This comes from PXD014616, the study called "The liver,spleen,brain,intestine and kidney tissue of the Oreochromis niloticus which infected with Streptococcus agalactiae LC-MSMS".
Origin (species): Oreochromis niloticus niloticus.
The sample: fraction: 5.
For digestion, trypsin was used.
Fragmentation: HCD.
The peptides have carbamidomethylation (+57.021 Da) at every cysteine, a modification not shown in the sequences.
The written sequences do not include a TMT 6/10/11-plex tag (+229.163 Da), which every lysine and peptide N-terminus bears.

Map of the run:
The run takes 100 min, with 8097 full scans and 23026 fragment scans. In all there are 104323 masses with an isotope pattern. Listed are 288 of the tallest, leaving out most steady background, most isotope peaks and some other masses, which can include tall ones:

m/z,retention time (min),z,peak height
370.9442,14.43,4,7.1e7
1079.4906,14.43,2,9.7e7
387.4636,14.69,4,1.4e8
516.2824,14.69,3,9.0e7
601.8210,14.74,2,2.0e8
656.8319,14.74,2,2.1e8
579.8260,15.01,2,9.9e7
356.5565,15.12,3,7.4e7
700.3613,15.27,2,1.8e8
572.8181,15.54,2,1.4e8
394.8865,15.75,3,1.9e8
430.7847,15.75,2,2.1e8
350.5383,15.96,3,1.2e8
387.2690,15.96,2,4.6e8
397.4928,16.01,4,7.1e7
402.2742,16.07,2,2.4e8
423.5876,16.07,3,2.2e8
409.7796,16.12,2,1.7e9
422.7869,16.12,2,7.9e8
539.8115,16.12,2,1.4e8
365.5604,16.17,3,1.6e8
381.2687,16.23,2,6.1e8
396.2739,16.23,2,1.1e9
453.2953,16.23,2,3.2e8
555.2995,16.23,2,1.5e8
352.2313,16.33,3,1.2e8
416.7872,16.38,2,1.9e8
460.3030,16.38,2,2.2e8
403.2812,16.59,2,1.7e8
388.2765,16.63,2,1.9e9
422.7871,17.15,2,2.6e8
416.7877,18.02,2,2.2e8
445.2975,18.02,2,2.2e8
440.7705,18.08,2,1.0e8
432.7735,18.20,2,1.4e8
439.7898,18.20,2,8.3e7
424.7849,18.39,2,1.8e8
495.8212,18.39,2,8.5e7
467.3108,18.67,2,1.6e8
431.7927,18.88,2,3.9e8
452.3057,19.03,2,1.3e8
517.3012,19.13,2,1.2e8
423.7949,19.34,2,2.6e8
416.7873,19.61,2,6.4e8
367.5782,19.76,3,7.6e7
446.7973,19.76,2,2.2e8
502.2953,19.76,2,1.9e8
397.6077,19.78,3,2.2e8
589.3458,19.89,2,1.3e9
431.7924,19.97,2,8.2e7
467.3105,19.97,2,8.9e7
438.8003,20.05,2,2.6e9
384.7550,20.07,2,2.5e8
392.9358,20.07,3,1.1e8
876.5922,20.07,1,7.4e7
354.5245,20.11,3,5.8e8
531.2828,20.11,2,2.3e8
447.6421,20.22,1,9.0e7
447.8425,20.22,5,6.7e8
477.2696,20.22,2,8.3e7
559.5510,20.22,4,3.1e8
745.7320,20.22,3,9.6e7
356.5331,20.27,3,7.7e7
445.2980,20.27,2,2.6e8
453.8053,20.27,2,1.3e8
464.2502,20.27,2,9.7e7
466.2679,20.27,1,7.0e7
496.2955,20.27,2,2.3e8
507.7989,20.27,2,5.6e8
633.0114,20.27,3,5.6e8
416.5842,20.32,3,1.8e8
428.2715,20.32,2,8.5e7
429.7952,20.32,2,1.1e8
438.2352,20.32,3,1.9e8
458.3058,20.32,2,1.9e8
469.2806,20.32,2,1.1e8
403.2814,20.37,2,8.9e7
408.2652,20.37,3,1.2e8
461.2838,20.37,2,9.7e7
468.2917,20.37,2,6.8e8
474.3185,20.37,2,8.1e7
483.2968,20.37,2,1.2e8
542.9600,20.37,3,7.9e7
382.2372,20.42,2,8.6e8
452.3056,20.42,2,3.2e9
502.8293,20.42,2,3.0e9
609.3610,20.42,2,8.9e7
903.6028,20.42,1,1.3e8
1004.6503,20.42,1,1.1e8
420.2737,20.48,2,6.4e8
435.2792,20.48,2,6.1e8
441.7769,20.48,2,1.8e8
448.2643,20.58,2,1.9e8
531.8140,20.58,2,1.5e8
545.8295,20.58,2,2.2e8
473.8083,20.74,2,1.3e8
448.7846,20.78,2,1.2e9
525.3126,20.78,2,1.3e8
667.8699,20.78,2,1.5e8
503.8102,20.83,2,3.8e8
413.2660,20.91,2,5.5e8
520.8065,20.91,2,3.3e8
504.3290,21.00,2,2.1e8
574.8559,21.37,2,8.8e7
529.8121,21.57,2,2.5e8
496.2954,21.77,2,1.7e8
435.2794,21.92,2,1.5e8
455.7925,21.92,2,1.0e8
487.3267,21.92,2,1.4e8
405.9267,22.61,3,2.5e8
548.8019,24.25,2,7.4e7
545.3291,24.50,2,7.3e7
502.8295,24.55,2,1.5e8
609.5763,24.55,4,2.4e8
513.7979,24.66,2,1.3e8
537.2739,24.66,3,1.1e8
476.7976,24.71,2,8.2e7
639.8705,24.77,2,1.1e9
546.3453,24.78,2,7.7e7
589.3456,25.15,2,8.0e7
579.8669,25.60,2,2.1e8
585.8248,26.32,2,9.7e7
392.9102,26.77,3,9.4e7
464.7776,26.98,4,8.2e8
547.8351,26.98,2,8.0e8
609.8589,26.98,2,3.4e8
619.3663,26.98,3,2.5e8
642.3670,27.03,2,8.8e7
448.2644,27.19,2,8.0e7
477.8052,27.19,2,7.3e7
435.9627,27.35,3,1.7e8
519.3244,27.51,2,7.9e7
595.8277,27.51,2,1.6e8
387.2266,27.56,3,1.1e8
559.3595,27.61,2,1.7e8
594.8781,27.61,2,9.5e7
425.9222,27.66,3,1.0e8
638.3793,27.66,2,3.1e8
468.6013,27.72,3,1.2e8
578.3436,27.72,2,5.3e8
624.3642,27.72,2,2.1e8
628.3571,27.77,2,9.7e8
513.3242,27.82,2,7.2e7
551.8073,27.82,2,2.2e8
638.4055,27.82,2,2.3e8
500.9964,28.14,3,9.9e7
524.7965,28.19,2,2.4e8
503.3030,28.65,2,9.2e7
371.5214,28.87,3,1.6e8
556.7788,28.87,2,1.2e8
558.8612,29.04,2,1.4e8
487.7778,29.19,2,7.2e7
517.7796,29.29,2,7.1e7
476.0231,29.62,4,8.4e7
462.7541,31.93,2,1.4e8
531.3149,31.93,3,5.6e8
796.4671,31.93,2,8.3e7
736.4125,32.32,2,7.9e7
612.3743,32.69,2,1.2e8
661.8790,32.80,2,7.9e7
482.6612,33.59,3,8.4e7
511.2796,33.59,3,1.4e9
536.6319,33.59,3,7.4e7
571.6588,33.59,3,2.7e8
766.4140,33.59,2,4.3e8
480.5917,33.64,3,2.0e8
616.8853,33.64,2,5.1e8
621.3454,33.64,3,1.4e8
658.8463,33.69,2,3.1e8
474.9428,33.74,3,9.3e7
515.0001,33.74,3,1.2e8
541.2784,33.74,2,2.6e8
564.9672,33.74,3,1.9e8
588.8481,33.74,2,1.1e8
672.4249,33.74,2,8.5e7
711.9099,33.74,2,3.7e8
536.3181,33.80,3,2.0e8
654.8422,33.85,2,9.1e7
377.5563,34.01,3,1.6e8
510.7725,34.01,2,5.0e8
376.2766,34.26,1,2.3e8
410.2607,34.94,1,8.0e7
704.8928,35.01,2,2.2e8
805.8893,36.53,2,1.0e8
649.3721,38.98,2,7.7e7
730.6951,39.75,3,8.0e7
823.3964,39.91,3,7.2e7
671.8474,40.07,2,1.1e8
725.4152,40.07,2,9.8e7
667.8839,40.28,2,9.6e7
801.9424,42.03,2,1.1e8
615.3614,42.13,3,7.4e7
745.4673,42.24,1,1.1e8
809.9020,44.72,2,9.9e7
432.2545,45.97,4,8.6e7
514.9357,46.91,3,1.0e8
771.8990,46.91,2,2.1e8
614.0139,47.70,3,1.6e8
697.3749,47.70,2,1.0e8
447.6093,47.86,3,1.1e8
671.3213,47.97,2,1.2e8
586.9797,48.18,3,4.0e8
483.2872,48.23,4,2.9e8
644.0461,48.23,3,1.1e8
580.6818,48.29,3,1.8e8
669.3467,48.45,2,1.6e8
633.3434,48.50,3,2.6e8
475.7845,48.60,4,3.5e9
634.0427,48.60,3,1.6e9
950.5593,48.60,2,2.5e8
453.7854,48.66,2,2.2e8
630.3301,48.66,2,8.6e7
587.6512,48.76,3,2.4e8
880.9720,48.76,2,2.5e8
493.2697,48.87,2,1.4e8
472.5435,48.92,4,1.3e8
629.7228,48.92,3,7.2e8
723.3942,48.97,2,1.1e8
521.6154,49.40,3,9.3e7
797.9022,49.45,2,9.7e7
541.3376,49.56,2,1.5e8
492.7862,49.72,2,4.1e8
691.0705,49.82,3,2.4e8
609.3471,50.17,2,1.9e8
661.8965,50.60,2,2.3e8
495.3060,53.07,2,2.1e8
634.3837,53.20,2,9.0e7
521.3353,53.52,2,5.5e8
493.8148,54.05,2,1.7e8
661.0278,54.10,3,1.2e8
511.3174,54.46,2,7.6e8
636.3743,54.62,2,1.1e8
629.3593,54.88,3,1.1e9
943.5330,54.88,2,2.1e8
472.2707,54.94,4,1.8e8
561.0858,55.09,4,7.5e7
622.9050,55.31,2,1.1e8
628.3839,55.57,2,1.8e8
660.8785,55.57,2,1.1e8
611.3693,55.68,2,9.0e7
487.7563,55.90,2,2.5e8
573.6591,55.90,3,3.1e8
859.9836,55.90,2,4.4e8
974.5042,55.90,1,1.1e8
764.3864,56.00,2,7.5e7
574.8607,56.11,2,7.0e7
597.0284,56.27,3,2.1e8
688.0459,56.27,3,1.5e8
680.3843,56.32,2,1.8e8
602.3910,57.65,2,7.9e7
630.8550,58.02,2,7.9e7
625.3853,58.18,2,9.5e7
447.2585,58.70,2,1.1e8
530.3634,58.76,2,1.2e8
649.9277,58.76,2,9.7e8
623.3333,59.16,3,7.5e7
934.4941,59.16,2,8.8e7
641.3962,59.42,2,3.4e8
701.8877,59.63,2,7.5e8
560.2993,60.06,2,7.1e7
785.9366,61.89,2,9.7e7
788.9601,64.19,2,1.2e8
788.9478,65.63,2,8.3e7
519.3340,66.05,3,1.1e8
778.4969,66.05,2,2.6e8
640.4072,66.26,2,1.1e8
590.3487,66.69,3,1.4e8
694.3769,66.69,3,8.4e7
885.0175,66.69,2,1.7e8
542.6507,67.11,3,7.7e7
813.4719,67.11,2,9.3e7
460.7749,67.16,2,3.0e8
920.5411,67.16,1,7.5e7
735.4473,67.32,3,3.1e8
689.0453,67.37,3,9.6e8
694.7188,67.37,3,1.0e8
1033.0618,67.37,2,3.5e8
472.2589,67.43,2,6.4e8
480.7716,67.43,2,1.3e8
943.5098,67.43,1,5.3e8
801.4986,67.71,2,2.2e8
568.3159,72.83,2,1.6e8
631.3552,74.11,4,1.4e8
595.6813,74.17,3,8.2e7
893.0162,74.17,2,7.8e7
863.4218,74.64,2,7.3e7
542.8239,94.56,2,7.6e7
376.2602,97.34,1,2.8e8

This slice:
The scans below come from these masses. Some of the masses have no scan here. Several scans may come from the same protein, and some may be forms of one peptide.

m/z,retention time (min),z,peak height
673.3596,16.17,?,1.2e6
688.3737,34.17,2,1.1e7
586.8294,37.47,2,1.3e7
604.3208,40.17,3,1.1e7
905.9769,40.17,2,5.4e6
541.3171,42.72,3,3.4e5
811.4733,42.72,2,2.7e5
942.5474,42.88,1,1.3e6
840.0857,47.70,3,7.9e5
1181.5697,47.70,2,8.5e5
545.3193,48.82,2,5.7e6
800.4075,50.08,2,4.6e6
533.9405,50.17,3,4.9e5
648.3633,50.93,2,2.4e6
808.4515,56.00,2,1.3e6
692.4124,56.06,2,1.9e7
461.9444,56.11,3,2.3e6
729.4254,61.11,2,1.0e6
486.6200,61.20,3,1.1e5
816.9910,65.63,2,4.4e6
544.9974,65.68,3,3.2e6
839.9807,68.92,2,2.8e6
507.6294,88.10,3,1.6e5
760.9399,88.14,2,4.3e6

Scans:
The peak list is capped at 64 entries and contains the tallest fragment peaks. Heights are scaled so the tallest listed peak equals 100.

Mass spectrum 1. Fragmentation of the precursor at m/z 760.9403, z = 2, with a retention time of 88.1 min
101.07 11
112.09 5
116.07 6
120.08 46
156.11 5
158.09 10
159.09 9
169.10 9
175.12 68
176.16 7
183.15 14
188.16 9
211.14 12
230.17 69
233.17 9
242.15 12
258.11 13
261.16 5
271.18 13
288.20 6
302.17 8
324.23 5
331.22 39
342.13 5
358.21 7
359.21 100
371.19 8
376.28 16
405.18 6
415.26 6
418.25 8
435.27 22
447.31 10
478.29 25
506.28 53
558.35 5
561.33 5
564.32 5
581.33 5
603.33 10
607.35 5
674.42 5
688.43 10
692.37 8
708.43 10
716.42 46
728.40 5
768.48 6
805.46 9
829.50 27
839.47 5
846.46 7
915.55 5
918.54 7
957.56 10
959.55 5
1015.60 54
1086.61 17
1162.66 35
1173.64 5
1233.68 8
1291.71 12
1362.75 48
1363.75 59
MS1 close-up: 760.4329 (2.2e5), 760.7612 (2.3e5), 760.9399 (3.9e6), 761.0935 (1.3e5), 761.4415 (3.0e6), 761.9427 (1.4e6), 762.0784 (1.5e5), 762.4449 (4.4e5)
Peptide call: EFPIIQEFIR, 99%
Source protein: Collagen type VI alpha 3 chain (COL6A3, A0A669BIT2)
Fragment assignments:
m/z 101.07: imm. Q
m/z 112.09: imm. R-NH3
m/z 120.08: imm. F
m/z 158.09: y1-NH3
m/z 175.12: y1
m/z 183.15: internal PI-CO
m/z 211.14: internal PI
m/z 230.17: tag ion
m/z 233.17: internal FI-CO
m/z 242.15: internal IQ
m/z 258.11: internal QE
m/z 261.16: internal FI
m/z 271.18: y2-NH3
m/z 288.20: y2
m/z 324.23: internal PII
m/z 331.22: a1
m/z 358.21: internal FPI
m/z 359.21: b1
m/z 371.19: internal IQE
m/z 405.18: internal QEF
m/z 418.25: y3-NH3
m/z 435.27: y3
m/z 478.29: a2
m/z 506.28: b2
m/z 564.32: y4
m/z 581.33: internal PIIQE
m/z 603.33: b3
m/z 688.43: a4
m/z 692.37: y5
m/z 716.42: b4
m/z 728.40: internal PIIQEF
m/z 805.46: y6
m/z 829.50: b5
m/z 918.54: y7
m/z 957.56: b6
m/z 1015.60: y8
m/z 1086.61: b7
m/z 1162.66: y9
m/z 1233.68: b8

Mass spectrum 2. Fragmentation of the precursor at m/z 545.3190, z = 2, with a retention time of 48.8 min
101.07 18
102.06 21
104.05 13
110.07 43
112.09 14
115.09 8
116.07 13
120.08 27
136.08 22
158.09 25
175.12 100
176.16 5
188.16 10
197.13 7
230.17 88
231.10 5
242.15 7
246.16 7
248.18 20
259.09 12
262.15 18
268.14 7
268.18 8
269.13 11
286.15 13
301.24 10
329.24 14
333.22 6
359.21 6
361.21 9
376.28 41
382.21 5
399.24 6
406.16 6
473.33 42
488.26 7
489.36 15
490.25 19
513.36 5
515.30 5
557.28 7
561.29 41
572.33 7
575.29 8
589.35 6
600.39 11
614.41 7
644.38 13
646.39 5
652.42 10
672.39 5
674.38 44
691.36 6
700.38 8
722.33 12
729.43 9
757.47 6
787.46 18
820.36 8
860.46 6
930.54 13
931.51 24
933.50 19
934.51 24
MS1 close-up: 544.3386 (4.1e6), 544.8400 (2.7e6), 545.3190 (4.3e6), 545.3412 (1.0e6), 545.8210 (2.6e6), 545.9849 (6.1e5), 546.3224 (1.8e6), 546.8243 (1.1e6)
Peptide call: MEAILQR, 99%
Source protein: Collagen type VI alpha 3 chain (COL6A3, A0A669BIT2)
Fragment assignments:
m/z 101.07: imm. Q
m/z 102.06: imm. E
m/z 104.05: imm. M
m/z 112.09: imm. R-NH3
m/z 158.09: y1-NH3
m/z 175.12: y1
m/z 230.17: tag ion
m/z 286.15: y2-NH3
m/z 333.22: a1
m/z 361.21: b1
m/z 399.24: y3-NH3
m/z 490.25: b2
m/z 561.29: b3
m/z 600.39: y5
m/z 674.38: b4
m/z 729.43: y6
m/z 787.46: b5

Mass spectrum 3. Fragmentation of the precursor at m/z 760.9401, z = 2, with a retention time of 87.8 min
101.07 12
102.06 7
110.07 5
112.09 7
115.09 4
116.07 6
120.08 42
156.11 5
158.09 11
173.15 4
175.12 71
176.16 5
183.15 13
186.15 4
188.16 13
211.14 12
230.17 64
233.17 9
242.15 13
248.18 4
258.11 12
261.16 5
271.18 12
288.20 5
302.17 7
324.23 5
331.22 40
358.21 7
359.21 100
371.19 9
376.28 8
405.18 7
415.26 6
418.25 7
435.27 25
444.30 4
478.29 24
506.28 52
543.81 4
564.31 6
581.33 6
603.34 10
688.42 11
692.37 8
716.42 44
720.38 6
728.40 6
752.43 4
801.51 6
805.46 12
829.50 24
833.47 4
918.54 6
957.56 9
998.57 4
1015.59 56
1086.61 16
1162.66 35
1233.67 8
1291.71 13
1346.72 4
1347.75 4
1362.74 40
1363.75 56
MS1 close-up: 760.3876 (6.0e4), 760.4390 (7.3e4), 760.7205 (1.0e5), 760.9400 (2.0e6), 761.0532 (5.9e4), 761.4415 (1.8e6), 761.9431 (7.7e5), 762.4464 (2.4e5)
Same precursor as scan 1 and at about the same time. Shared peaks include scan 1's y2, y3, y4, y5, y6, y7, y8 and y9.
Peptide call: EFPIIQEFIR, 99%
Source protein: Collagen type VI alpha 3 chain (COL6A3, A0A669BIT2)
Fragment assignments:
m/z 101.07: imm. Q
m/z 102.06: imm. E
m/z 112.09: imm. R-NH3
m/z 120.08: imm. F
m/z 158.09: y1-NH3
m/z 175.12: y1
m/z 183.15: internal PI-CO
m/z 211.14: internal PI
m/z 230.17: tag ion
m/z 233.17: internal FI-CO
m/z 242.15: internal IQ
m/z 258.11: internal QE
m/z 261.16: internal FI
m/z 271.18: y2-NH3
m/z 288.20: y2
m/z 324.23: internal PII
m/z 331.22: a1
m/z 358.21: internal FPI
m/z 359.21: b1
m/z 371.19: internal IQE
m/z 405.18: internal QEF
m/z 418.25: y3-NH3
m/z 435.27: y3
m/z 478.29: a2
m/z 506.28: b2
m/z 564.31: y4
m/z 581.33: internal PIIQE
m/z 603.34: b3
m/z 688.42: a4
m/z 692.37: y5
m/z 716.42: b4
m/z 728.40: internal PIIQEF
m/z 752.43: parent-NH3++
m/z 801.51: a5
m/z 805.46: y6
m/z 829.50: b5
m/z 918.54: y7
m/z 957.56: b6
m/z 998.57: y8-NH3
m/z 1015.59: y8
m/z 1086.61: b7
m/z 1162.66: y9
m/z 1233.67: b8

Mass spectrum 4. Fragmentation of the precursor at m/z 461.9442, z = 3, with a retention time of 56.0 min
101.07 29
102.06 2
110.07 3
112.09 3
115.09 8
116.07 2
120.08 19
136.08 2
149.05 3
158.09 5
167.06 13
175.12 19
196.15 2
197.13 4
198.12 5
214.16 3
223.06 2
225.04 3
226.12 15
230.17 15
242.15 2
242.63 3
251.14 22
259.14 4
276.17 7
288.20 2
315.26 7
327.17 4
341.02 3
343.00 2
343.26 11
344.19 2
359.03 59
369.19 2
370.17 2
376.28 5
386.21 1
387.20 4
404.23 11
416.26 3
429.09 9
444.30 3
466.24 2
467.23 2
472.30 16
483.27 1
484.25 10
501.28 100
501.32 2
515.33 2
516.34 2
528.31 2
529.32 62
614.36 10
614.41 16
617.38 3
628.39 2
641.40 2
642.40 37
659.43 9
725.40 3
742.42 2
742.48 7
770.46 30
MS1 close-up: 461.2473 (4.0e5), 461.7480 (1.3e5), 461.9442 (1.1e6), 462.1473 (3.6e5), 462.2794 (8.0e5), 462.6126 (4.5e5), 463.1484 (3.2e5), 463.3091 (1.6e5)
Peptide call: IEGLQIPQTR, 99%
Source protein: Collagen type VI alpha 3 chain (COL6A3, A0A669BIT2)
Fragment assignments:
m/z 101.07: imm. Q
m/z 102.06: imm. E
m/z 112.09: imm. R-NH3
m/z 158.09: y1-NH3
m/z 175.12: y1
m/z 198.12: internal PQ-CO
m/z 214.16: internal LQ-CO
m/z 226.12: internal PQ
m/z 230.17: tag ion
m/z 242.15: internal LQ
m/z 242.63: y4-NH3++
m/z 251.14: y4++
m/z 259.14: y2-NH3
m/z 276.17: y2
m/z 315.26: a1
m/z 327.17: internal PQT
m/z 343.26: b1
m/z 386.21: y3-H2O
m/z 387.20: y3-NH3
m/z 404.23: y3
m/z 444.30: a2
m/z 472.30: b2
m/z 483.27: y4-H2O
m/z 484.25: y4-NH3
m/z 501.28: y4
m/z 501.32: a3
m/z 529.32: b3
m/z 614.36: y5
m/z 614.41: a4
m/z 642.40: b4
m/z 725.40: y6-NH3
m/z 742.42: y6
m/z 770.46: b5

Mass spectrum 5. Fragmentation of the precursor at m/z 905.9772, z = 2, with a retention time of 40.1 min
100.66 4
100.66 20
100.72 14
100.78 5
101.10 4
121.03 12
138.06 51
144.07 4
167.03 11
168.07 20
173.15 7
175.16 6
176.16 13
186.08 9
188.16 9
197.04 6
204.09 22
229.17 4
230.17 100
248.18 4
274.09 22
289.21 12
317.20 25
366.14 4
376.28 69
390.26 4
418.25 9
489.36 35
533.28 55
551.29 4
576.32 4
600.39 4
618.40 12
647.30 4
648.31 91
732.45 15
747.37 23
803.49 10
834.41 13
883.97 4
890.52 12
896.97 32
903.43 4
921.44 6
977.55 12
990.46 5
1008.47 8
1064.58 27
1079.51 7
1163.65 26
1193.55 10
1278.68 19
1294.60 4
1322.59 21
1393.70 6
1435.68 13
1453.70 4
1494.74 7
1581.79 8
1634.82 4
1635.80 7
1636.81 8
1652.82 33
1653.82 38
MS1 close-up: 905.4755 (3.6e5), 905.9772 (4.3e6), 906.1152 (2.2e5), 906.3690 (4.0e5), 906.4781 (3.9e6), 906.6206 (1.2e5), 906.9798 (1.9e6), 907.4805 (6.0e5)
Peptide call: STDDVSSSANELK, 99%
Source protein: Collagen type VI alpha 3 chain (COL6A3, A0A669BIT2)
Fragment assignments:
m/z 230.17: tag ion
m/z 289.21: a1
m/z 317.20: b1
m/z 376.28: y1
m/z 390.26: a2
m/z 418.25: b2
m/z 489.36: y2
m/z 533.28: b3
m/z 600.39: y3-H2O
m/z 618.40: y3
m/z 648.31: b4
m/z 732.45: y4
m/z 747.37: b5
m/z 803.49: y5
m/z 834.41: b6
m/z 890.52: y6
m/z 896.97: parent-H2O++
m/z 903.43: b7-H2O
m/z 921.44: b7
m/z 977.55: y7
m/z 990.46: b8-H2O
m/z 1008.47: b8
m/z 1064.58: y8
m/z 1079.51: b9
m/z 1163.65: y9
m/z 1193.55: b10
m/z 1278.68: y10
m/z 1294.60: a11
m/z 1322.59: b11
m/z 1393.70: y11
m/z 1435.68: b12
m/z 1494.74: y12

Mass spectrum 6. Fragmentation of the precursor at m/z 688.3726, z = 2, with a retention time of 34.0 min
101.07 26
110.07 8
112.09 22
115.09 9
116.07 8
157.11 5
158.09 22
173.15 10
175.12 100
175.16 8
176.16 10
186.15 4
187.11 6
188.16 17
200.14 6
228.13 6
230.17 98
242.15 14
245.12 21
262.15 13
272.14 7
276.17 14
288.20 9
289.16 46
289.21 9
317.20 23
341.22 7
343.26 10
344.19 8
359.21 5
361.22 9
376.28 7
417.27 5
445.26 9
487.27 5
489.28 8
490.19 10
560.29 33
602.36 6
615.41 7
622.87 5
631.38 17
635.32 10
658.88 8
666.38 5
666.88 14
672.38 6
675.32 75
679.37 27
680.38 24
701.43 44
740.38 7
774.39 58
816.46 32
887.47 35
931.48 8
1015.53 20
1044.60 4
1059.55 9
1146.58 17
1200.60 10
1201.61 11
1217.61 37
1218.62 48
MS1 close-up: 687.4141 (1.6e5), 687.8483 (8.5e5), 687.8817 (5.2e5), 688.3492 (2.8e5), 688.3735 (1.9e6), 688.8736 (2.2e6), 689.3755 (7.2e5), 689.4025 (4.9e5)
Peptide call: SQDDVIQVSR, 99%
Source protein: Collagen type VI alpha 3 chain (COL6A3, A0A669BIT2)
Fragment assignments:
m/z 101.07: imm. Q
m/z 112.09: imm. R-NH3
m/z 157.11: y1-H2O
m/z 158.09: y1-NH3
m/z 175.12: y1
m/z 187.11: internal VS
m/z 200.14: internal QV-CO
m/z 228.13: internal QV
m/z 230.17: tag ion
m/z 242.15: internal IQ
m/z 245.12: y2-NH3
m/z 262.15: y2
m/z 289.21: a1
m/z 317.20: b1
m/z 341.22: internal VIQ
m/z 344.19: y3-NH3
m/z 361.22: y3
m/z 417.27: a2
m/z 445.26: b2
m/z 489.28: y4
m/z 560.29: b3
m/z 602.36: y5
m/z 675.32: b4
m/z 679.37: parent-H2O++
m/z 701.43: y6
m/z 774.39: b5
m/z 816.46: y7
m/z 887.47: b6
m/z 931.48: y8
m/z 1015.53: b7
m/z 1059.55: y9

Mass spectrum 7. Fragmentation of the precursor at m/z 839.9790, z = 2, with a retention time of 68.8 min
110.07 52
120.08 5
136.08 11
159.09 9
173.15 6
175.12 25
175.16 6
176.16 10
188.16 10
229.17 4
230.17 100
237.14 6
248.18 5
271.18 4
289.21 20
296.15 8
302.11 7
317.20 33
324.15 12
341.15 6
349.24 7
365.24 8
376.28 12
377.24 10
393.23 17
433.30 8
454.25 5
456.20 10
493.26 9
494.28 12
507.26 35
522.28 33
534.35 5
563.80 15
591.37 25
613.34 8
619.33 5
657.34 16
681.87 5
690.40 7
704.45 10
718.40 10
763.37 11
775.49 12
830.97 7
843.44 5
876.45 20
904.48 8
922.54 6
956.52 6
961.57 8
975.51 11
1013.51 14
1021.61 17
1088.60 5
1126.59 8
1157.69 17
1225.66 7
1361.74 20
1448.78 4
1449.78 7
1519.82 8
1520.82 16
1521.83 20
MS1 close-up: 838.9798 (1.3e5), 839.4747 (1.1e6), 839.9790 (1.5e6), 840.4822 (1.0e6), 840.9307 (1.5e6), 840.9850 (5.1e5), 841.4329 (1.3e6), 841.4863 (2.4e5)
Peptide call: SPQDVSLYGTLLR selected as M+1, 99%
Source protein: Collagen type VI alpha 3 chain (COL6A3, A0A669BIT2)
Fragment assignments:
m/z 136.08: imm. Y
m/z 175.12: y1
m/z 230.17: tag ion
m/z 271.18: y2-NH3
m/z 289.21: a1
m/z 317.20: b1
m/z 341.15: internal PQD
m/z 657.34: b4
m/z 843.44: b6
m/z 922.54: y8
m/z 956.52: b7
m/z 1021.61: y9
m/z 1361.74: y12

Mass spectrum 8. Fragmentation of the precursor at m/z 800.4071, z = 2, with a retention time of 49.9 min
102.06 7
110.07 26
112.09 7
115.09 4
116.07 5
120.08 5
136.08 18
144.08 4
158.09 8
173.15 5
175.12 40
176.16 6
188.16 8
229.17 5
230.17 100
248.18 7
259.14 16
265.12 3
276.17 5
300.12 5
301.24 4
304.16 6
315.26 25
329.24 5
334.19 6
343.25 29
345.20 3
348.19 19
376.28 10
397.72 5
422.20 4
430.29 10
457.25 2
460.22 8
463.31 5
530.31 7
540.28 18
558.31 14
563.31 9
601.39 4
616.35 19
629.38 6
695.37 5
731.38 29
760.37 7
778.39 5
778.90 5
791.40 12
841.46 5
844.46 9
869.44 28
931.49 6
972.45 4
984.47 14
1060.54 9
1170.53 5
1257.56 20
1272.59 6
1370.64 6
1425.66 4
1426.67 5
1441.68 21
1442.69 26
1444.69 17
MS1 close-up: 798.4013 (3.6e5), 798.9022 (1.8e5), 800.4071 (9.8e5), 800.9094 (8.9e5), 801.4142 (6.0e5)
Peptide call: ISADDISETYTR, 99%
Source protein: Collagen type VI alpha 3 chain (COL6A3, A0A669BIT2)
Fragment assignments:
m/z 102.06: imm. E
m/z 112.09: imm. R-NH3
m/z 136.08: imm. Y
m/z 158.09: y1-NH3
m/z 175.12: y1
m/z 230.17: tag ion
m/z 259.14: y2-NH3
m/z 265.12: internal TY
m/z 276.17: y2
m/z 315.26: a1
m/z 343.25: b1
m/z 422.20: y3-NH3
m/z 430.29: b2
m/z 540.28: y4
m/z 616.35: b4
m/z 731.38: b5
m/z 791.40: parent-H2O++
m/z 844.46: b6
m/z 869.44: y7
m/z 931.49: b7
m/z 984.47: y8
m/z 1060.54: b8
m/z 1170.53: y10
m/z 1257.56: y11
Apparently also in the isolation window: VSNVPDVMPEER, 2+, precursor 800.92. Ions: y2 304.16, b3 530.31, b4 629.38, y6 760.37, b6 841.46, y8 972.45, y11 1272.59

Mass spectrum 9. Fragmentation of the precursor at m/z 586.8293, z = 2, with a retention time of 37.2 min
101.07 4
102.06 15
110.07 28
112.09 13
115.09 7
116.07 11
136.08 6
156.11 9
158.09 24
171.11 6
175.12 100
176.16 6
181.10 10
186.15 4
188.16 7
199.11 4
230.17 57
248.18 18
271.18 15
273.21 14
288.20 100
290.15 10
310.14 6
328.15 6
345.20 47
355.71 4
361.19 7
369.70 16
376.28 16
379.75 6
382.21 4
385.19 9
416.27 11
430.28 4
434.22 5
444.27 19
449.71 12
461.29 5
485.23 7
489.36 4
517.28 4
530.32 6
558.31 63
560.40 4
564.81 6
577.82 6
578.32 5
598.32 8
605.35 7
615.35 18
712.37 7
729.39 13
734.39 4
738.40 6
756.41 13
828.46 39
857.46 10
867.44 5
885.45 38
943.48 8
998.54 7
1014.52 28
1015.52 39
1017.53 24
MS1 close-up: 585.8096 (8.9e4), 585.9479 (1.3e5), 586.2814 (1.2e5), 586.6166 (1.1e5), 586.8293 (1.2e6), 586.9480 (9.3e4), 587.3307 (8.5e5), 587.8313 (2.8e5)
Peptide call: DVNPTELR, 99%
Source protein: Collagen type VI alpha 3 chain (COL6A3, A0A669BIT2)
Fragment assignments:
m/z 102.06: imm. E
m/z 112.09: imm. R-NH3
m/z 158.09: y1-NH3
m/z 171.11: internal PT-CO
m/z 175.12: y1
m/z 181.10: internal PT-H2O
m/z 199.11: internal PT
m/z 230.17: tag ion
m/z 271.18: y2-NH3
m/z 288.20: y2
m/z 310.14: internal PTE-H2O
m/z 328.15: internal PTE
m/z 345.20: b1
m/z 416.27: a2
m/z 444.27: b2
m/z 530.32: a3
m/z 558.31: b3
m/z 577.82: parent-H2O++
m/z 578.32: parent-NH3++
m/z 598.32: y5-NH3
m/z 615.35: y5
m/z 712.37: y6-NH3
m/z 729.39: y6
m/z 738.40: b5-H2O
m/z 756.41: b5
m/z 828.46: y7
m/z 857.46: a6
m/z 867.44: b6-H2O
m/z 885.45: b6
m/z 998.54: b7

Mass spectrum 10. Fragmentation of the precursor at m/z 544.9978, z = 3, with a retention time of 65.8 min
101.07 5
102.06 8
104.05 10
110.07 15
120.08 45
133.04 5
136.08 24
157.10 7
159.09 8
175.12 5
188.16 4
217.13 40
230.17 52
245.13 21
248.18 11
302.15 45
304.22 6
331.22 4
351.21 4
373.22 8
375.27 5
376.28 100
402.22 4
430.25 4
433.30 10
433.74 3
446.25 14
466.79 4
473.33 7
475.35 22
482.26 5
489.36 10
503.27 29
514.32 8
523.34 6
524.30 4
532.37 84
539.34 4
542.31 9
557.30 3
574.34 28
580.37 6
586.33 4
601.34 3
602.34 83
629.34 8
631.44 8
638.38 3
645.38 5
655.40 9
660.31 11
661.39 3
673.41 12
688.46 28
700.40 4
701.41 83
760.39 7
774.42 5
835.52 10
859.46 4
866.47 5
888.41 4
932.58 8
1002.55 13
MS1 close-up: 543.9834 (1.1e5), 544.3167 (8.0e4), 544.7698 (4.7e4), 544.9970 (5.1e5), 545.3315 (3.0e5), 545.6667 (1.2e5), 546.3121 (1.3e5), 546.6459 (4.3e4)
Peptide call: TDGVVPFGVGVK, 99%
Source protein: Collagen type VI alpha 3 chain (COL6A3, A0A669BIT2)
Fragment assignments:
m/z 120.08: imm. F
m/z 157.10: internal GV
m/z 217.13: internal PF-CO
m/z 230.17: tag ion
m/z 245.13: internal PF
m/z 302.15: internal PFG
m/z 331.22: b1
m/z 376.28: y1
m/z 446.25: b2
m/z 466.79: y7++
m/z 475.35: y2
m/z 503.27: b3
m/z 532.37: y3
m/z 574.34: a4
m/z 602.34: b4
m/z 631.44: y4
m/z 673.41: a5
m/z 688.46: y5
m/z 701.41: b5
m/z 835.52: y6
m/z 932.58: y7
m/z 1002.55: b8

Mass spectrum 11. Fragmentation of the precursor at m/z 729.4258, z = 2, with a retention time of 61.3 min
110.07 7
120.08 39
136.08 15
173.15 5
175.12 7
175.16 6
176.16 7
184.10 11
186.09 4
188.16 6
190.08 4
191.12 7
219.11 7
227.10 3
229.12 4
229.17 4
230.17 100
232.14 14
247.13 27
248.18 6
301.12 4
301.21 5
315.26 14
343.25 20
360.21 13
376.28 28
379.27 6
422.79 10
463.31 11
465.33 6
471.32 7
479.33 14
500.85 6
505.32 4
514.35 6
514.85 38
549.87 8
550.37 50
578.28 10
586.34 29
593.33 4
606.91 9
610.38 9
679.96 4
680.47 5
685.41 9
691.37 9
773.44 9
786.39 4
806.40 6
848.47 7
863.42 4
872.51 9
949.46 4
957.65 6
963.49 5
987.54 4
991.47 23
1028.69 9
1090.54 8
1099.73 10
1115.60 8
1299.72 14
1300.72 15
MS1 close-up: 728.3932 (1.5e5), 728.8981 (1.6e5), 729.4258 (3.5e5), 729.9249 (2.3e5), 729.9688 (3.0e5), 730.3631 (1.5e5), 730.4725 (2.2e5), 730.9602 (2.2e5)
Peptide call: IQDVYFSK, 99%
Source protein: Collagen type VI alpha 3 chain (COL6A3, A0A669BIT2)
Fragment assignments:
m/z 120.08: imm. F
m/z 136.08: imm. Y
m/z 230.17: tag ion
m/z 315.26: a1
m/z 343.25: b1
m/z 376.28: y1
m/z 463.31: y2
m/z 471.32: b2
m/z 586.34: b3
m/z 610.38: y3
m/z 685.41: b4
m/z 773.44: y4
m/z 848.47: b5
m/z 872.51: y5
m/z 987.54: y6
m/z 1115.60: y7

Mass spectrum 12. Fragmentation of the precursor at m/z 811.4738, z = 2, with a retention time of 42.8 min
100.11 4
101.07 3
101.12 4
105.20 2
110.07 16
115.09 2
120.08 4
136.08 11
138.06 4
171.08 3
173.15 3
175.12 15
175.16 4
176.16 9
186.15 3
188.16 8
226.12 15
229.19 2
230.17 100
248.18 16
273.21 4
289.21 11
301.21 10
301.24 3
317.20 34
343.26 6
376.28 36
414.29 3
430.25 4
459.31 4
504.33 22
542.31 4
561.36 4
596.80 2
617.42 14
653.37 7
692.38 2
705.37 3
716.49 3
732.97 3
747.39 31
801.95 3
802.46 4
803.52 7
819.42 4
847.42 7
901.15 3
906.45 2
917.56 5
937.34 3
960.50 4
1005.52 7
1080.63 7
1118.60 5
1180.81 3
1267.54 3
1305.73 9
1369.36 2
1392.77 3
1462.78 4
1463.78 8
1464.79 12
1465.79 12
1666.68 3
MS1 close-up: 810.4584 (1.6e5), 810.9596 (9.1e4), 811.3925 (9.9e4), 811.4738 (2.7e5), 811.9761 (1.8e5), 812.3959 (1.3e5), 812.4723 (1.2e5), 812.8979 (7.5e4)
Peptide call: SPQYNSVIQK, 99%
Source protein: Collagen type VI alpha 3 chain (COL6A3, A0A669BIT2)
Fragment assignments:
m/z 101.07: imm. Q
m/z 136.08: imm. Y
m/z 230.17: tag ion
m/z 289.21: a1
m/z 317.20: b1
m/z 376.28: y1
m/z 504.33: y2
m/z 542.31: b3
m/z 617.42: y3
m/z 653.37: y9++
m/z 705.37: b4
m/z 716.49: y4
m/z 802.46: parent-H2O++
m/z 803.52: y5
m/z 819.42: b5
m/z 906.45: b6
m/z 917.56: y6
m/z 1005.52: b7
m/z 1080.63: y7
m/z 1118.60: b8
m/z 1305.73: y9

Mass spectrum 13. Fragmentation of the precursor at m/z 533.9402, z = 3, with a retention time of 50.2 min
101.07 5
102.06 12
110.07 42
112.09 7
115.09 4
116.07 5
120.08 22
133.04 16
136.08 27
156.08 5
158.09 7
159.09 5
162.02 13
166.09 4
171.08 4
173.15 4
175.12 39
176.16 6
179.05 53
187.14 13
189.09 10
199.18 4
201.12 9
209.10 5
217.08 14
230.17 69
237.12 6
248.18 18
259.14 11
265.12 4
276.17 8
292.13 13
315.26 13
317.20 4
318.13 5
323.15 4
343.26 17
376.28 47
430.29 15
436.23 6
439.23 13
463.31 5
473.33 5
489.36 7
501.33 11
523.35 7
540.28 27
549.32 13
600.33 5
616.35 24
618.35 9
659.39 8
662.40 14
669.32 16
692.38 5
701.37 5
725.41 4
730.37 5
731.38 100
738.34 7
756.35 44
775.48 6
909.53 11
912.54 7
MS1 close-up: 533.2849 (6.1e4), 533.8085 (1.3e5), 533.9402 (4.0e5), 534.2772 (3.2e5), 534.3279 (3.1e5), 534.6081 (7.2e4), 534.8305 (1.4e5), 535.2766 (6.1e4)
Same neutral mass as scan 8, in a different charge state and at about the same time. The peaks in common include scan 8's b1, b2, b4, b5, y1, y2 and y4.
Peptide call: ISADDISETYTR, 99%
Source protein: Collagen type VI alpha 3 chain (COL6A3, A0A669BIT2)
Fragment assignments:
m/z 102.06: imm. E
m/z 112.09: imm. R-NH3
m/z 136.08: imm. Y
m/z 158.09: y1-NH3
m/z 175.12: y1
m/z 189.09: internal SE-CO
m/z 201.12: internal IS
m/z 217.08: internal SE
m/z 230.17: tag ion
m/z 237.12: internal TY-CO
m/z 259.14: y2-NH3
m/z 265.12: internal TY
m/z 276.17: y2
m/z 315.26: a1
m/z 318.13: internal SET
m/z 343.26: b1
m/z 430.29: b2
m/z 439.23: y3
m/z 473.33: a3
m/z 501.33: b3
m/z 540.28: y4
m/z 616.35: b4
m/z 669.32: y5
m/z 731.38: b5
m/z 738.34: y6-H2O
m/z 756.35: y6

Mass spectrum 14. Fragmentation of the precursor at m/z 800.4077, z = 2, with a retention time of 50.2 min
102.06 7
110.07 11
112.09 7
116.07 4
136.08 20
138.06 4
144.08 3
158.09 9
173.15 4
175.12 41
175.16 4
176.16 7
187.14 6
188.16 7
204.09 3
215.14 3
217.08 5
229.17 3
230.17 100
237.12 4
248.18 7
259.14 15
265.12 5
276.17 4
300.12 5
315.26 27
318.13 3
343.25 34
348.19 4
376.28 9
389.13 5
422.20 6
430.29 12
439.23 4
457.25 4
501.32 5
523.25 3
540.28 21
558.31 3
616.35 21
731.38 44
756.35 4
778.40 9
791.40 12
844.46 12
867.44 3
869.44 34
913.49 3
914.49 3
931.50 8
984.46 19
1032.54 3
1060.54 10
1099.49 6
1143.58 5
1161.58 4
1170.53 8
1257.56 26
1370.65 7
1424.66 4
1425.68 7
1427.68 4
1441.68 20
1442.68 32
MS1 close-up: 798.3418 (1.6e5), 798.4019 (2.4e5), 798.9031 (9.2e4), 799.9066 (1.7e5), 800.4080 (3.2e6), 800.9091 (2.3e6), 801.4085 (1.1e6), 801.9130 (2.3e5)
The same precursor as scan 8 and at about the same time. Shared peaks include that scan's b8, y1, y2, y4, y7, y8, y10 and y11.
Peptide call: ISADDISETYTR, 99%
Source protein: Collagen type VI alpha 3 chain (COL6A3, A0A669BIT2)
Fragment assignments:
m/z 102.06: imm. E
m/z 112.09: imm. R-NH3
m/z 136.08: imm. Y
m/z 158.09: y1-NH3
m/z 175.12: y1
m/z 217.08: internal SE
m/z 230.17: tag ion
m/z 237.12: internal TY-CO
m/z 259.14: y2-NH3
m/z 265.12: internal TY
m/z 276.17: y2
m/z 300.12: internal SET-H2O
m/z 315.26: a1
m/z 318.13: internal SET
m/z 343.25: b1
m/z 389.13: internal SADD
m/z 422.20: y3-NH3
m/z 430.29: b2
m/z 439.23: y3
m/z 501.32: b3
m/z 523.25: y4-NH3
m/z 540.28: y4
m/z 616.35: b4
m/z 731.38: b5
m/z 756.35: y6
m/z 791.40: parent-H2O++
m/z 844.46: b6
m/z 869.44: y7
m/z 913.49: b7-H2O
m/z 931.50: b7
m/z 984.46: y8
m/z 1032.54: a8
m/z 1060.54: b8
m/z 1099.49: y9
m/z 1143.58: b9-H2O
m/z 1161.58: b9
m/z 1170.53: y10
m/z 1257.56: y11

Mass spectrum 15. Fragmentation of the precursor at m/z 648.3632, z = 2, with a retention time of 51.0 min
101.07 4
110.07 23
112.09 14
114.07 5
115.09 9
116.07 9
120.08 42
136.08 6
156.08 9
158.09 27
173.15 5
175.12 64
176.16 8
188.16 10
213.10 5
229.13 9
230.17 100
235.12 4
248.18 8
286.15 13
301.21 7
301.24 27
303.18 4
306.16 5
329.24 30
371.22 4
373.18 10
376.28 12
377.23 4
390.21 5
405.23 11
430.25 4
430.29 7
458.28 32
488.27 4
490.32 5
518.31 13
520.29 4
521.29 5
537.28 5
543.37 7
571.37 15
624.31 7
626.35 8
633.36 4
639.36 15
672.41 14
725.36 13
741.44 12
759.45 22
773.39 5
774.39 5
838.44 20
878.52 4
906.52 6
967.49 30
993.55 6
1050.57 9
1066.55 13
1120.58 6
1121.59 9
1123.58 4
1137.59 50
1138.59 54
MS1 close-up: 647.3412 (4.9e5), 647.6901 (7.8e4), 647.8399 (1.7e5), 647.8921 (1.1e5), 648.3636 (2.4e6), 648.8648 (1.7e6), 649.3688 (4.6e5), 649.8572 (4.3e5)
Peptide call: VELTSFSGAR, 99%
Source protein: Collagen type VI alpha 3 chain (COL6A3, A0A669BIT2)
Fragment assignments:
m/z 112.09: imm. R-NH3
m/z 120.08: imm. F
m/z 158.09: y1-NH3
m/z 175.12: y1
m/z 229.13: y2-NH3
m/z 230.17: tag ion
m/z 286.15: y3-NH3
m/z 301.24: a1
m/z 303.18: y3
m/z 329.24: b1
m/z 373.18: y4-NH3
m/z 390.21: y4
m/z 430.29: a2
m/z 458.28: b2
m/z 537.28: y5
m/z 543.37: a3
m/z 571.37: b3
m/z 624.31: y6
m/z 639.36: parent-H2O++
m/z 672.41: b4
m/z 725.36: y7
m/z 741.44: b5-H2O
m/z 759.45: b5
m/z 838.44: y8
m/z 878.52: a6
m/z 906.52: b6
m/z 967.49: y9
m/z 993.55: b7
m/z 1050.57: b8

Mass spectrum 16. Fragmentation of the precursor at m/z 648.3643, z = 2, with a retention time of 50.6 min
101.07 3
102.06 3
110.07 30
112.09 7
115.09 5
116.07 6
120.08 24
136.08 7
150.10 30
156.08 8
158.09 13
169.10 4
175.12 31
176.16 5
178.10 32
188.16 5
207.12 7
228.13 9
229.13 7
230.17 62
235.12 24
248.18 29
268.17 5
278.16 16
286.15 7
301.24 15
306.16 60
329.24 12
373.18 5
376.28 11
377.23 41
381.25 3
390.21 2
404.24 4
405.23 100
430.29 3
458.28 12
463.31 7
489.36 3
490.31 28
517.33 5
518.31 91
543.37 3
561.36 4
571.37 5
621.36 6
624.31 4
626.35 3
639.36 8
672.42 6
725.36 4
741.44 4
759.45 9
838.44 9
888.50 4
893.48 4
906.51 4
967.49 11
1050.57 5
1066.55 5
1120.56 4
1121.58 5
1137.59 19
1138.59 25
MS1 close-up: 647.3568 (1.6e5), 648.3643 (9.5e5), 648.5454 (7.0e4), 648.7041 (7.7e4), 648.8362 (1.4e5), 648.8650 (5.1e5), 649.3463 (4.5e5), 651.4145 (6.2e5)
Same precursor as scan 15 and at about the same time. The peaks in common include scan 15's b6, b8, y1, y4, y6, y7, y8 and y9.
Peptide call: VELTSFSGAR, 99%
Source protein: Collagen type VI alpha 3 chain (COL6A3, A0A669BIT2)
Fragment assignments:
m/z 102.06: imm. E
m/z 112.09: imm. R-NH3
m/z 120.08: imm. F
m/z 158.09: y1-NH3
m/z 175.12: y1
m/z 229.13: y2-NH3
m/z 230.17: tag ion
m/z 286.15: y3-NH3
m/z 301.24: a1
m/z 329.24: b1
m/z 373.18: y4-NH3
m/z 390.21: y4
m/z 430.29: a2
m/z 458.28: b2
m/z 543.37: a3
m/z 571.37: b3
m/z 624.31: y6
m/z 639.36: parent-H2O++
m/z 672.42: b4
m/z 725.36: y7
m/z 741.44: b5-H2O
m/z 759.45: b5
m/z 838.44: y8
m/z 888.50: b6-H2O
m/z 906.51: b6
m/z 967.49: y9
m/z 1050.57: b8

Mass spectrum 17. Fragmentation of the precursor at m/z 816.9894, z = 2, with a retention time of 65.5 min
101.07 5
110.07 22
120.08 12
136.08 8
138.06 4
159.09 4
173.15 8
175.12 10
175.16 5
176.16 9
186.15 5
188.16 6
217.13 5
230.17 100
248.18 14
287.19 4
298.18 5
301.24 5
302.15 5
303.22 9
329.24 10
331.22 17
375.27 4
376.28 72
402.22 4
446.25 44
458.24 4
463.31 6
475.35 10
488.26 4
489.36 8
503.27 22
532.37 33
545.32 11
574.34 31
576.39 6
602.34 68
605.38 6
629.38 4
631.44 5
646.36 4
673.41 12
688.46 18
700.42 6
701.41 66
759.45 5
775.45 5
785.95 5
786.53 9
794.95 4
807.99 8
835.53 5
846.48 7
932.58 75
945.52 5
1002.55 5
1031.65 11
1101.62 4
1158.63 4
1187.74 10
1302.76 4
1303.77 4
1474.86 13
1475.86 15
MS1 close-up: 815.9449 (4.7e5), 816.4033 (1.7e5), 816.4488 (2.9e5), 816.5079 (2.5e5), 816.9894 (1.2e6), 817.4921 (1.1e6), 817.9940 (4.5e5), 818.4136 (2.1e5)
Same neutral mass as scan 10, in a different charge state and at about the same time. The peaks in common include that scan's b8, y1, y2, y3, y4, y5, y6 and y7.
Peptide call: TDGVVPFGVGVK, 99%
Source protein: Collagen type VI alpha 3 chain (COL6A3, A0A669BIT2)
Fragment assignments:
m/z 120.08: imm. F
m/z 230.17: tag ion
m/z 302.15: internal PFG
m/z 303.22: a1
m/z 331.22: b1
m/z 376.28: y1
m/z 446.25: b2
m/z 458.24: internal PFGVG
m/z 475.35: y2
m/z 503.27: b3
m/z 532.37: y3
m/z 574.34: a4
m/z 602.34: b4
m/z 631.44: y4
m/z 673.41: a5
m/z 688.46: y5
m/z 701.41: b5
m/z 807.99: parent-H2O++
m/z 835.53: y6
m/z 932.58: y7
m/z 945.52: b7
m/z 1002.55: b8
m/z 1031.65: y8
m/z 1101.62: b9
m/z 1158.63: b10
m/z 1187.74: y10
m/z 1302.76: y11
m/z 1303.77: y11 isotope

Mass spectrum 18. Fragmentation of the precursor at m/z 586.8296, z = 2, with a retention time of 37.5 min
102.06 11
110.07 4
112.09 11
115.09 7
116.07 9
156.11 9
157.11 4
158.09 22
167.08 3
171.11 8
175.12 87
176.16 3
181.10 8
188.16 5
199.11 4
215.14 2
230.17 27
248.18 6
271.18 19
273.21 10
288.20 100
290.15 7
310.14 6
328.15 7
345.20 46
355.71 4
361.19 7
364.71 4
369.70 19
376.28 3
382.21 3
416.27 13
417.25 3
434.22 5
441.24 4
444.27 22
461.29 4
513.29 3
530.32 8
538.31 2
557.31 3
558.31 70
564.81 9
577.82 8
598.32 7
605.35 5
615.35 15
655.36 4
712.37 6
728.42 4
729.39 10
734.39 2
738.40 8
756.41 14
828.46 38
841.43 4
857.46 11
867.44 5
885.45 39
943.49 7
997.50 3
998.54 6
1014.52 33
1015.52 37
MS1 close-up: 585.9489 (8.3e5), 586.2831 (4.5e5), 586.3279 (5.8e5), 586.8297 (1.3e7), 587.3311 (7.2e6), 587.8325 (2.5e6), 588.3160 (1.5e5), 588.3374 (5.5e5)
Same precursor as scan 9 and at about the same time. Shared peaks include that scan's b5, b6, b7, y1, y2, y5, y6 and y7.
Peptide call: DVNPTELR, 99%
Source protein: Collagen type VI alpha 3 chain (COL6A3, A0A669BIT2)
Fragment assignments:
m/z 102.06: imm. E
m/z 112.09: imm. R-NH3
m/z 157.11: y1-H2O
m/z 158.09: y1-NH3
m/z 171.11: internal PT-CO
m/z 175.12: y1
m/z 181.10: internal PT-H2O
m/z 199.11: internal PT
m/z 230.17: tag ion
m/z 271.18: y2-NH3
m/z 288.20: y2
m/z 310.14: internal PTE-H2O
m/z 328.15: internal PTE
m/z 345.20: b1
m/z 416.27: a2
m/z 417.25: y3
m/z 441.24: internal PTEL
m/z 444.27: b2
m/z 530.32: a3
m/z 558.31: b3
m/z 577.82: parent-H2O++
m/z 598.32: y5-NH3
m/z 615.35: y5
m/z 655.36: b4
m/z 712.37: y6-NH3
m/z 728.42: a5
m/z 729.39: y6
m/z 738.40: b5-H2O
m/z 756.41: b5
m/z 828.46: y7
m/z 857.46: a6
m/z 867.44: b6-H2O
m/z 885.45: b6
m/z 998.54: b7

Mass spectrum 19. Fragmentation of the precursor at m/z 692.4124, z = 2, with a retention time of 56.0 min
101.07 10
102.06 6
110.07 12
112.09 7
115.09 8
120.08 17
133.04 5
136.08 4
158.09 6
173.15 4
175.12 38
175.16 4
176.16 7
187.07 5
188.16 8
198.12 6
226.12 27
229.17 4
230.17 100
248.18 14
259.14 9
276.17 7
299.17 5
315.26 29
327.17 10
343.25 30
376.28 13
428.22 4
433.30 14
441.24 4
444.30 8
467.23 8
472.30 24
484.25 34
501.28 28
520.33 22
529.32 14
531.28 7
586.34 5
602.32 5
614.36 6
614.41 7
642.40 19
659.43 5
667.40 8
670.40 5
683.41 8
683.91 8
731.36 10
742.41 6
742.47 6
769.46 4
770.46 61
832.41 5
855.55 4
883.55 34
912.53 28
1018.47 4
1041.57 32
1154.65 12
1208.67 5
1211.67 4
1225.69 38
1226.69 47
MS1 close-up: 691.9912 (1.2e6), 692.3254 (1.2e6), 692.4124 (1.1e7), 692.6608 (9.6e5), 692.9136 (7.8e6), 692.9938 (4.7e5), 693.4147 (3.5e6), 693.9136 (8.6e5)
The same neutral mass as scan 4, in a different charge state and at about the same time. Shared peaks include scan 4's b2, b3, b4, b5, y1, y2, y4 and y5.
Peptide call: IEGLQIPQTR, 99%
Source protein: Collagen type VI alpha 3 chain (COL6A3, A0A669BIT2)
Fragment assignments:
m/z 101.07: imm. Q
m/z 102.06: imm. E
m/z 112.09: imm. R-NH3
m/z 158.09: y1-NH3
m/z 175.12: y1
m/z 187.07: internal EG
m/z 198.12: internal PQ-CO
m/z 226.12: internal PQ
m/z 230.17: tag ion
m/z 259.14: y2-NH3
m/z 276.17: y2
m/z 299.17: y5-NH3++
m/z 315.26: a1
m/z 327.17: internal PQT
m/z 343.25: b1
m/z 428.22: internal EGLQ
m/z 444.30: a2
m/z 472.30: b2
m/z 484.25: y4-NH3
m/z 501.28: y4
m/z 529.32: b3
m/z 614.36: y5
m/z 614.41: a4
m/z 642.40: b4
m/z 683.41: parent-H2O++
m/z 683.91: parent-NH3++
m/z 742.47: a5
m/z 770.46: b5
m/z 855.55: a6
m/z 883.55: b6
m/z 912.53: y8
m/z 1041.57: y9

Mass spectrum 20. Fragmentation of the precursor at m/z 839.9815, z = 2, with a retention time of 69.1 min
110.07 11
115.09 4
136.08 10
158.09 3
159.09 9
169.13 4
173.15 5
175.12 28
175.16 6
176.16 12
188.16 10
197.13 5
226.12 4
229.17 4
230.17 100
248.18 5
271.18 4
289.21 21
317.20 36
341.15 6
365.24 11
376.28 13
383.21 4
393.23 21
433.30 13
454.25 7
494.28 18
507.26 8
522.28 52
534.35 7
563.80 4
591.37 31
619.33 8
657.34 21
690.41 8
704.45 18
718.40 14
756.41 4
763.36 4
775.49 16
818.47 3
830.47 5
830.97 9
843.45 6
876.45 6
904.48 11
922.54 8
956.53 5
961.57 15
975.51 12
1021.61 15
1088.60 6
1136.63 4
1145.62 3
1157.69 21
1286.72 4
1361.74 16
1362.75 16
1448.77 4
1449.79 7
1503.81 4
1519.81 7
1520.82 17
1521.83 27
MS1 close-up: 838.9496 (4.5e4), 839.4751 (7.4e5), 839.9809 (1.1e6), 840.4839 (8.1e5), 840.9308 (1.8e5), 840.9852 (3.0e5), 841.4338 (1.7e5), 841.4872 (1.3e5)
Peptide call: SPQDVSLYGTLLR selected as M+1, 90%
Source protein: Collagen type VI alpha 3 chain (COL6A3, A0A669BIT2)
Fragment assignments:
m/z 136.08: imm. Y
m/z 158.09: y1-NH3
m/z 175.12: y1
m/z 230.17: tag ion
m/z 271.18: y2-NH3
m/z 289.21: a1
m/z 317.20: b1
m/z 341.15: internal PQD
m/z 657.34: b4
m/z 756.41: b5
m/z 830.47: parent-H2O++
m/z 830.97: parent-H2O++ isotope
m/z 843.45: b6
m/z 922.54: y8
m/z 956.53: b7
m/z 1021.61: y9
m/z 1136.63: y10
m/z 1361.74: y12
m/z 1362.75: y12 isotope

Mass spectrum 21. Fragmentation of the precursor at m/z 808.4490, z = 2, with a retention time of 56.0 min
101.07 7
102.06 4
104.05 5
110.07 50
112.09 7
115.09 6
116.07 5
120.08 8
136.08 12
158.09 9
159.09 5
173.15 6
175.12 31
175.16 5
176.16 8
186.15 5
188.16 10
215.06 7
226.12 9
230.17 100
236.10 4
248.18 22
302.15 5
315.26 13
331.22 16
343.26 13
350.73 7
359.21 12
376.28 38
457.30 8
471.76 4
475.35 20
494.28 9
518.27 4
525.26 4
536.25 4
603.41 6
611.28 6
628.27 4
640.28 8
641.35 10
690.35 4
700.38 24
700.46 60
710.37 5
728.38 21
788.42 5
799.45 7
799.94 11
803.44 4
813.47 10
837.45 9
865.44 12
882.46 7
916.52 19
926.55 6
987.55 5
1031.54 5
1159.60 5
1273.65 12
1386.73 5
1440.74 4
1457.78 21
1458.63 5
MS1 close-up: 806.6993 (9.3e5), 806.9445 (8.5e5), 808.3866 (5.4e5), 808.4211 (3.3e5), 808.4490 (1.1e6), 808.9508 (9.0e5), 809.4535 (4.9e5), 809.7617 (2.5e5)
Peptide call: LNQDILTAAQGSR, 90%
Source protein: Collagen type VI alpha 3 chain (COL6A3, A0A669BIT2)
Fragment assignments:
m/z 101.07: imm. Q
m/z 112.09: imm. R-NH3
m/z 158.09: y1-NH3
m/z 175.12: y1
m/z 230.17: tag ion
m/z 302.15: y3-NH3
m/z 315.26: a1
m/z 343.26: b1
m/z 457.30: b2
m/z 518.27: y5
m/z 690.35: y7
m/z 700.38: b4
m/z 799.45: parent-H2O++
m/z 799.94: parent-NH3++
m/z 803.44: y8
m/z 813.47: b5
m/z 916.52: y9
m/z 926.55: b6
m/z 1031.54: y10
m/z 1159.60: y11
m/z 1273.65: y12

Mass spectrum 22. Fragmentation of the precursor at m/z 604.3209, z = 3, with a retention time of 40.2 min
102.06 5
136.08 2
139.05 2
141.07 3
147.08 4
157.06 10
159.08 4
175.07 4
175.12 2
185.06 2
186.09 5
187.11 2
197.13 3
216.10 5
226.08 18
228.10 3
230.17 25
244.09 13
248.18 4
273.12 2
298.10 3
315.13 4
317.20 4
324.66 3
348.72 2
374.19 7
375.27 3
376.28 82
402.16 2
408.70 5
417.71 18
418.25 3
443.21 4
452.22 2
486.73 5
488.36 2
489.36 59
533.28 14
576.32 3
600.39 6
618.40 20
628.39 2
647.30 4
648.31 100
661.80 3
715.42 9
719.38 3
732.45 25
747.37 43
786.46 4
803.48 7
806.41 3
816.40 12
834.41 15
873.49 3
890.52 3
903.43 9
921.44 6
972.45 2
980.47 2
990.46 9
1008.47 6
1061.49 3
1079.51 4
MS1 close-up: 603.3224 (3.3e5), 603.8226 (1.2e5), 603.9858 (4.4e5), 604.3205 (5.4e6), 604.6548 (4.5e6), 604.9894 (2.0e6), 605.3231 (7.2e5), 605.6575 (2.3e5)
The same neutral mass as scan 5, in a different charge state and at about the same time. Recurring here: scan 5's b8, b9, y1, y2, y3, y4, y5 and y6.
Peptide call: STDDVSSSANELK, 99%
Source protein: Collagen type VI alpha 3 chain (COL6A3, A0A669BIT2)
Fragment assignments:
m/z 102.06: imm. E
m/z 141.07: internal SA-H2O
m/z 147.08: internal SS-CO
m/z 157.06: internal SS-H2O
m/z 159.08: internal SA
m/z 175.07: internal SS
m/z 186.09: internal AN
m/z 187.11: internal VS
m/z 216.10: internal NE-CO
m/z 226.08: internal NE-H2O
m/z 230.17: tag ion
m/z 244.09: internal NE
m/z 273.12: internal SAN
m/z 315.13: internal ANE
m/z 317.20: b1
m/z 376.28: y1
m/z 402.16: internal SANE
m/z 418.25: b2
m/z 489.36: y2
m/z 533.28: b3
m/z 600.39: y3-H2O
m/z 618.40: y3
m/z 648.31: b4
m/z 715.42: y4-NH3
m/z 719.38: a5
m/z 732.45: y4
m/z 747.37: b5
m/z 786.46: y5-NH3
m/z 803.48: y5
m/z 806.41: a6
m/z 816.40: b6-H2O
m/z 834.41: b6
m/z 873.49: y6-NH3
m/z 890.52: y6
m/z 903.43: b7-H2O
m/z 921.44: b7
m/z 980.47: a8
m/z 990.46: b8-H2O
m/z 1008.47: b8
m/z 1061.49: b9-H2O
m/z 1079.51: b9

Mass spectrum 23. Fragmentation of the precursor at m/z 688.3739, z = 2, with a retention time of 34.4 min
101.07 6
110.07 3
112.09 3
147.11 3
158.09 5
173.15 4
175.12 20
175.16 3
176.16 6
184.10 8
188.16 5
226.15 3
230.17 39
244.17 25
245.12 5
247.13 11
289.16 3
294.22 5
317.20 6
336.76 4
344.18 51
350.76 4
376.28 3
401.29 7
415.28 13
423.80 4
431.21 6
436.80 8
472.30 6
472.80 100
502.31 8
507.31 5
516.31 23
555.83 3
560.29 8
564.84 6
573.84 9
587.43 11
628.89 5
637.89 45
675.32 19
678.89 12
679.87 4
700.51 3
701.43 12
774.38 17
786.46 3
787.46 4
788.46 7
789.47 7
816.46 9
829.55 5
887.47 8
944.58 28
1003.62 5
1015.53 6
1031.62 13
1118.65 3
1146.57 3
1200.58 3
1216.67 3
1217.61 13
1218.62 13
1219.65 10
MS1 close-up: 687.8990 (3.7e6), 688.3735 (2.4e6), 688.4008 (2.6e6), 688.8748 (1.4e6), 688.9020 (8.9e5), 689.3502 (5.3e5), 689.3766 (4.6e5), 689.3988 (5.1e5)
Same precursor as scan 6 and at about the same time. Shared peaks include that scan's b3, b4, b5, b6, b7, y1, y6 and y7.
Peptide call: SQDDVIQVSR, 99%
Source protein: Collagen type VI alpha 3 chain (COL6A3, A0A669BIT2)
Fragment assignments:
m/z 101.07: imm. Q
m/z 112.09: imm. R-NH3
m/z 158.09: y1-NH3
m/z 175.12: y1
m/z 230.17: tag ion
m/z 245.12: y2-NH3
m/z 317.20: b1
m/z 560.29: b3
m/z 675.32: b4
m/z 679.87: parent-NH3++
m/z 701.43: y6
m/z 774.38: b5
m/z 816.46: y7
m/z 887.47: b6
m/z 1015.53: b7

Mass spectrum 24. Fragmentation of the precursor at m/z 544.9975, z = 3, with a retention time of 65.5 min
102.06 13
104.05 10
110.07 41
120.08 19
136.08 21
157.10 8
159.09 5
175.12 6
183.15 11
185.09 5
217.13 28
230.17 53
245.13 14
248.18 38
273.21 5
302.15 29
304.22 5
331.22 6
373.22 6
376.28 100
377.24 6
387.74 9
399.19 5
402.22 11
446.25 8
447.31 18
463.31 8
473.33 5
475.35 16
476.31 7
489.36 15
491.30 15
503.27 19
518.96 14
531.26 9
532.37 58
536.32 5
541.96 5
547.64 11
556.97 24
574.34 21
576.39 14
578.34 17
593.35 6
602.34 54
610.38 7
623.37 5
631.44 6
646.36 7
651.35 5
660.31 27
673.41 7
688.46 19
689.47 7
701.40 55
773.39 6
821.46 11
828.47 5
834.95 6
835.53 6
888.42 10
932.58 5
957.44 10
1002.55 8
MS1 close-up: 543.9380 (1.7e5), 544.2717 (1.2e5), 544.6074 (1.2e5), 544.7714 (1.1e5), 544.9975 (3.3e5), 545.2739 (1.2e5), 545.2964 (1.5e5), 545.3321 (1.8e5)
Same precursor as scan 10 and at about the same time. The peaks in common include that scan's b8, y1, y2, y3, y4, y5, y6 and y7.
Peptide call: TDGVVPFGVGVK, 99%
Source protein: Collagen type VI alpha 3 chain (COL6A3, A0A669BIT2)
Fragment assignments:
m/z 120.08: imm. F
m/z 230.17: tag ion
m/z 302.15: internal PFG
m/z 331.22: b1
m/z 376.28: y1
m/z 446.25: b2
m/z 475.35: y2
m/z 503.27: b3
m/z 532.37: y3
m/z 574.34: a4
m/z 602.34: b4
m/z 631.44: y4
m/z 673.41: a5
m/z 688.46: y5
m/z 701.40: b5
m/z 835.53: y6
m/z 932.58: y7
m/z 1002.55: b8

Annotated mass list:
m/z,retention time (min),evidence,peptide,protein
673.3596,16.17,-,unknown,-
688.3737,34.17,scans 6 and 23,SQDDVIQVSR,COL6A3
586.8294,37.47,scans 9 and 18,DVNPTELR,COL6A3
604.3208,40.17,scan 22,STDDVSSSANELK,COL6A3
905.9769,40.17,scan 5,STDDVSSSANELK,COL6A3
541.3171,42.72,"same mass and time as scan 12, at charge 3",SPQYNSVIQK,COL6A3
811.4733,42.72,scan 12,SPQYNSVIQK,COL6A3
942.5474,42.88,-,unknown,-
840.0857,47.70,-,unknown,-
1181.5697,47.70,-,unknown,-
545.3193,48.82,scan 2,MEAILQR,COL6A3
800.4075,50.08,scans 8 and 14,ISADDISETYTR,COL6A3
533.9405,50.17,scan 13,ISADDISETYTR,COL6A3
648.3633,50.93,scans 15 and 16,VELTSFSGAR,COL6A3
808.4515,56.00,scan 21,LNQDILTAAQGSR,COL6A3
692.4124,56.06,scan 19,IEGLQIPQTR,COL6A3
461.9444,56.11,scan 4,IEGLQIPQTR,COL6A3
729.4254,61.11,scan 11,IQDVYFSK,COL6A3
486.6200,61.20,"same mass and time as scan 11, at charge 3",IQDVYFSK,COL6A3
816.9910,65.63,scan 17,TDGVVPFGVGVK,COL6A3
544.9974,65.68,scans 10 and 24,TDGVVPFGVGVK,COL6A3
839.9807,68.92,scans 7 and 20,SPQDVSLYGTLLR selected as M+1,COL6A3
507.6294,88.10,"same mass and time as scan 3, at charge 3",EFPIIQEFIR,COL6A3
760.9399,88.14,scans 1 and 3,EFPIIQEFIR,COL6A3

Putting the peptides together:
- Scans 1, 2, 3, 4, 5, 6, 7, 8, 9, 10, 11, 12, 13, 14, 15, 16, 17, 18, 19, 20, 21, 22, 23 and 24: 13 peptides of Collagen type VI alpha 3 chain (COL6A3, A0A669BIT2). These scans cover residues 980-991, 1064-1073, 1136-1148, 1190-1197, 1374-1386, 1438-1449, 1551-1560, 1576-1588, 1613-1622, 1747-1754, 1881-1887, 2492-2501 and 2592-2601 of its 3165 residues.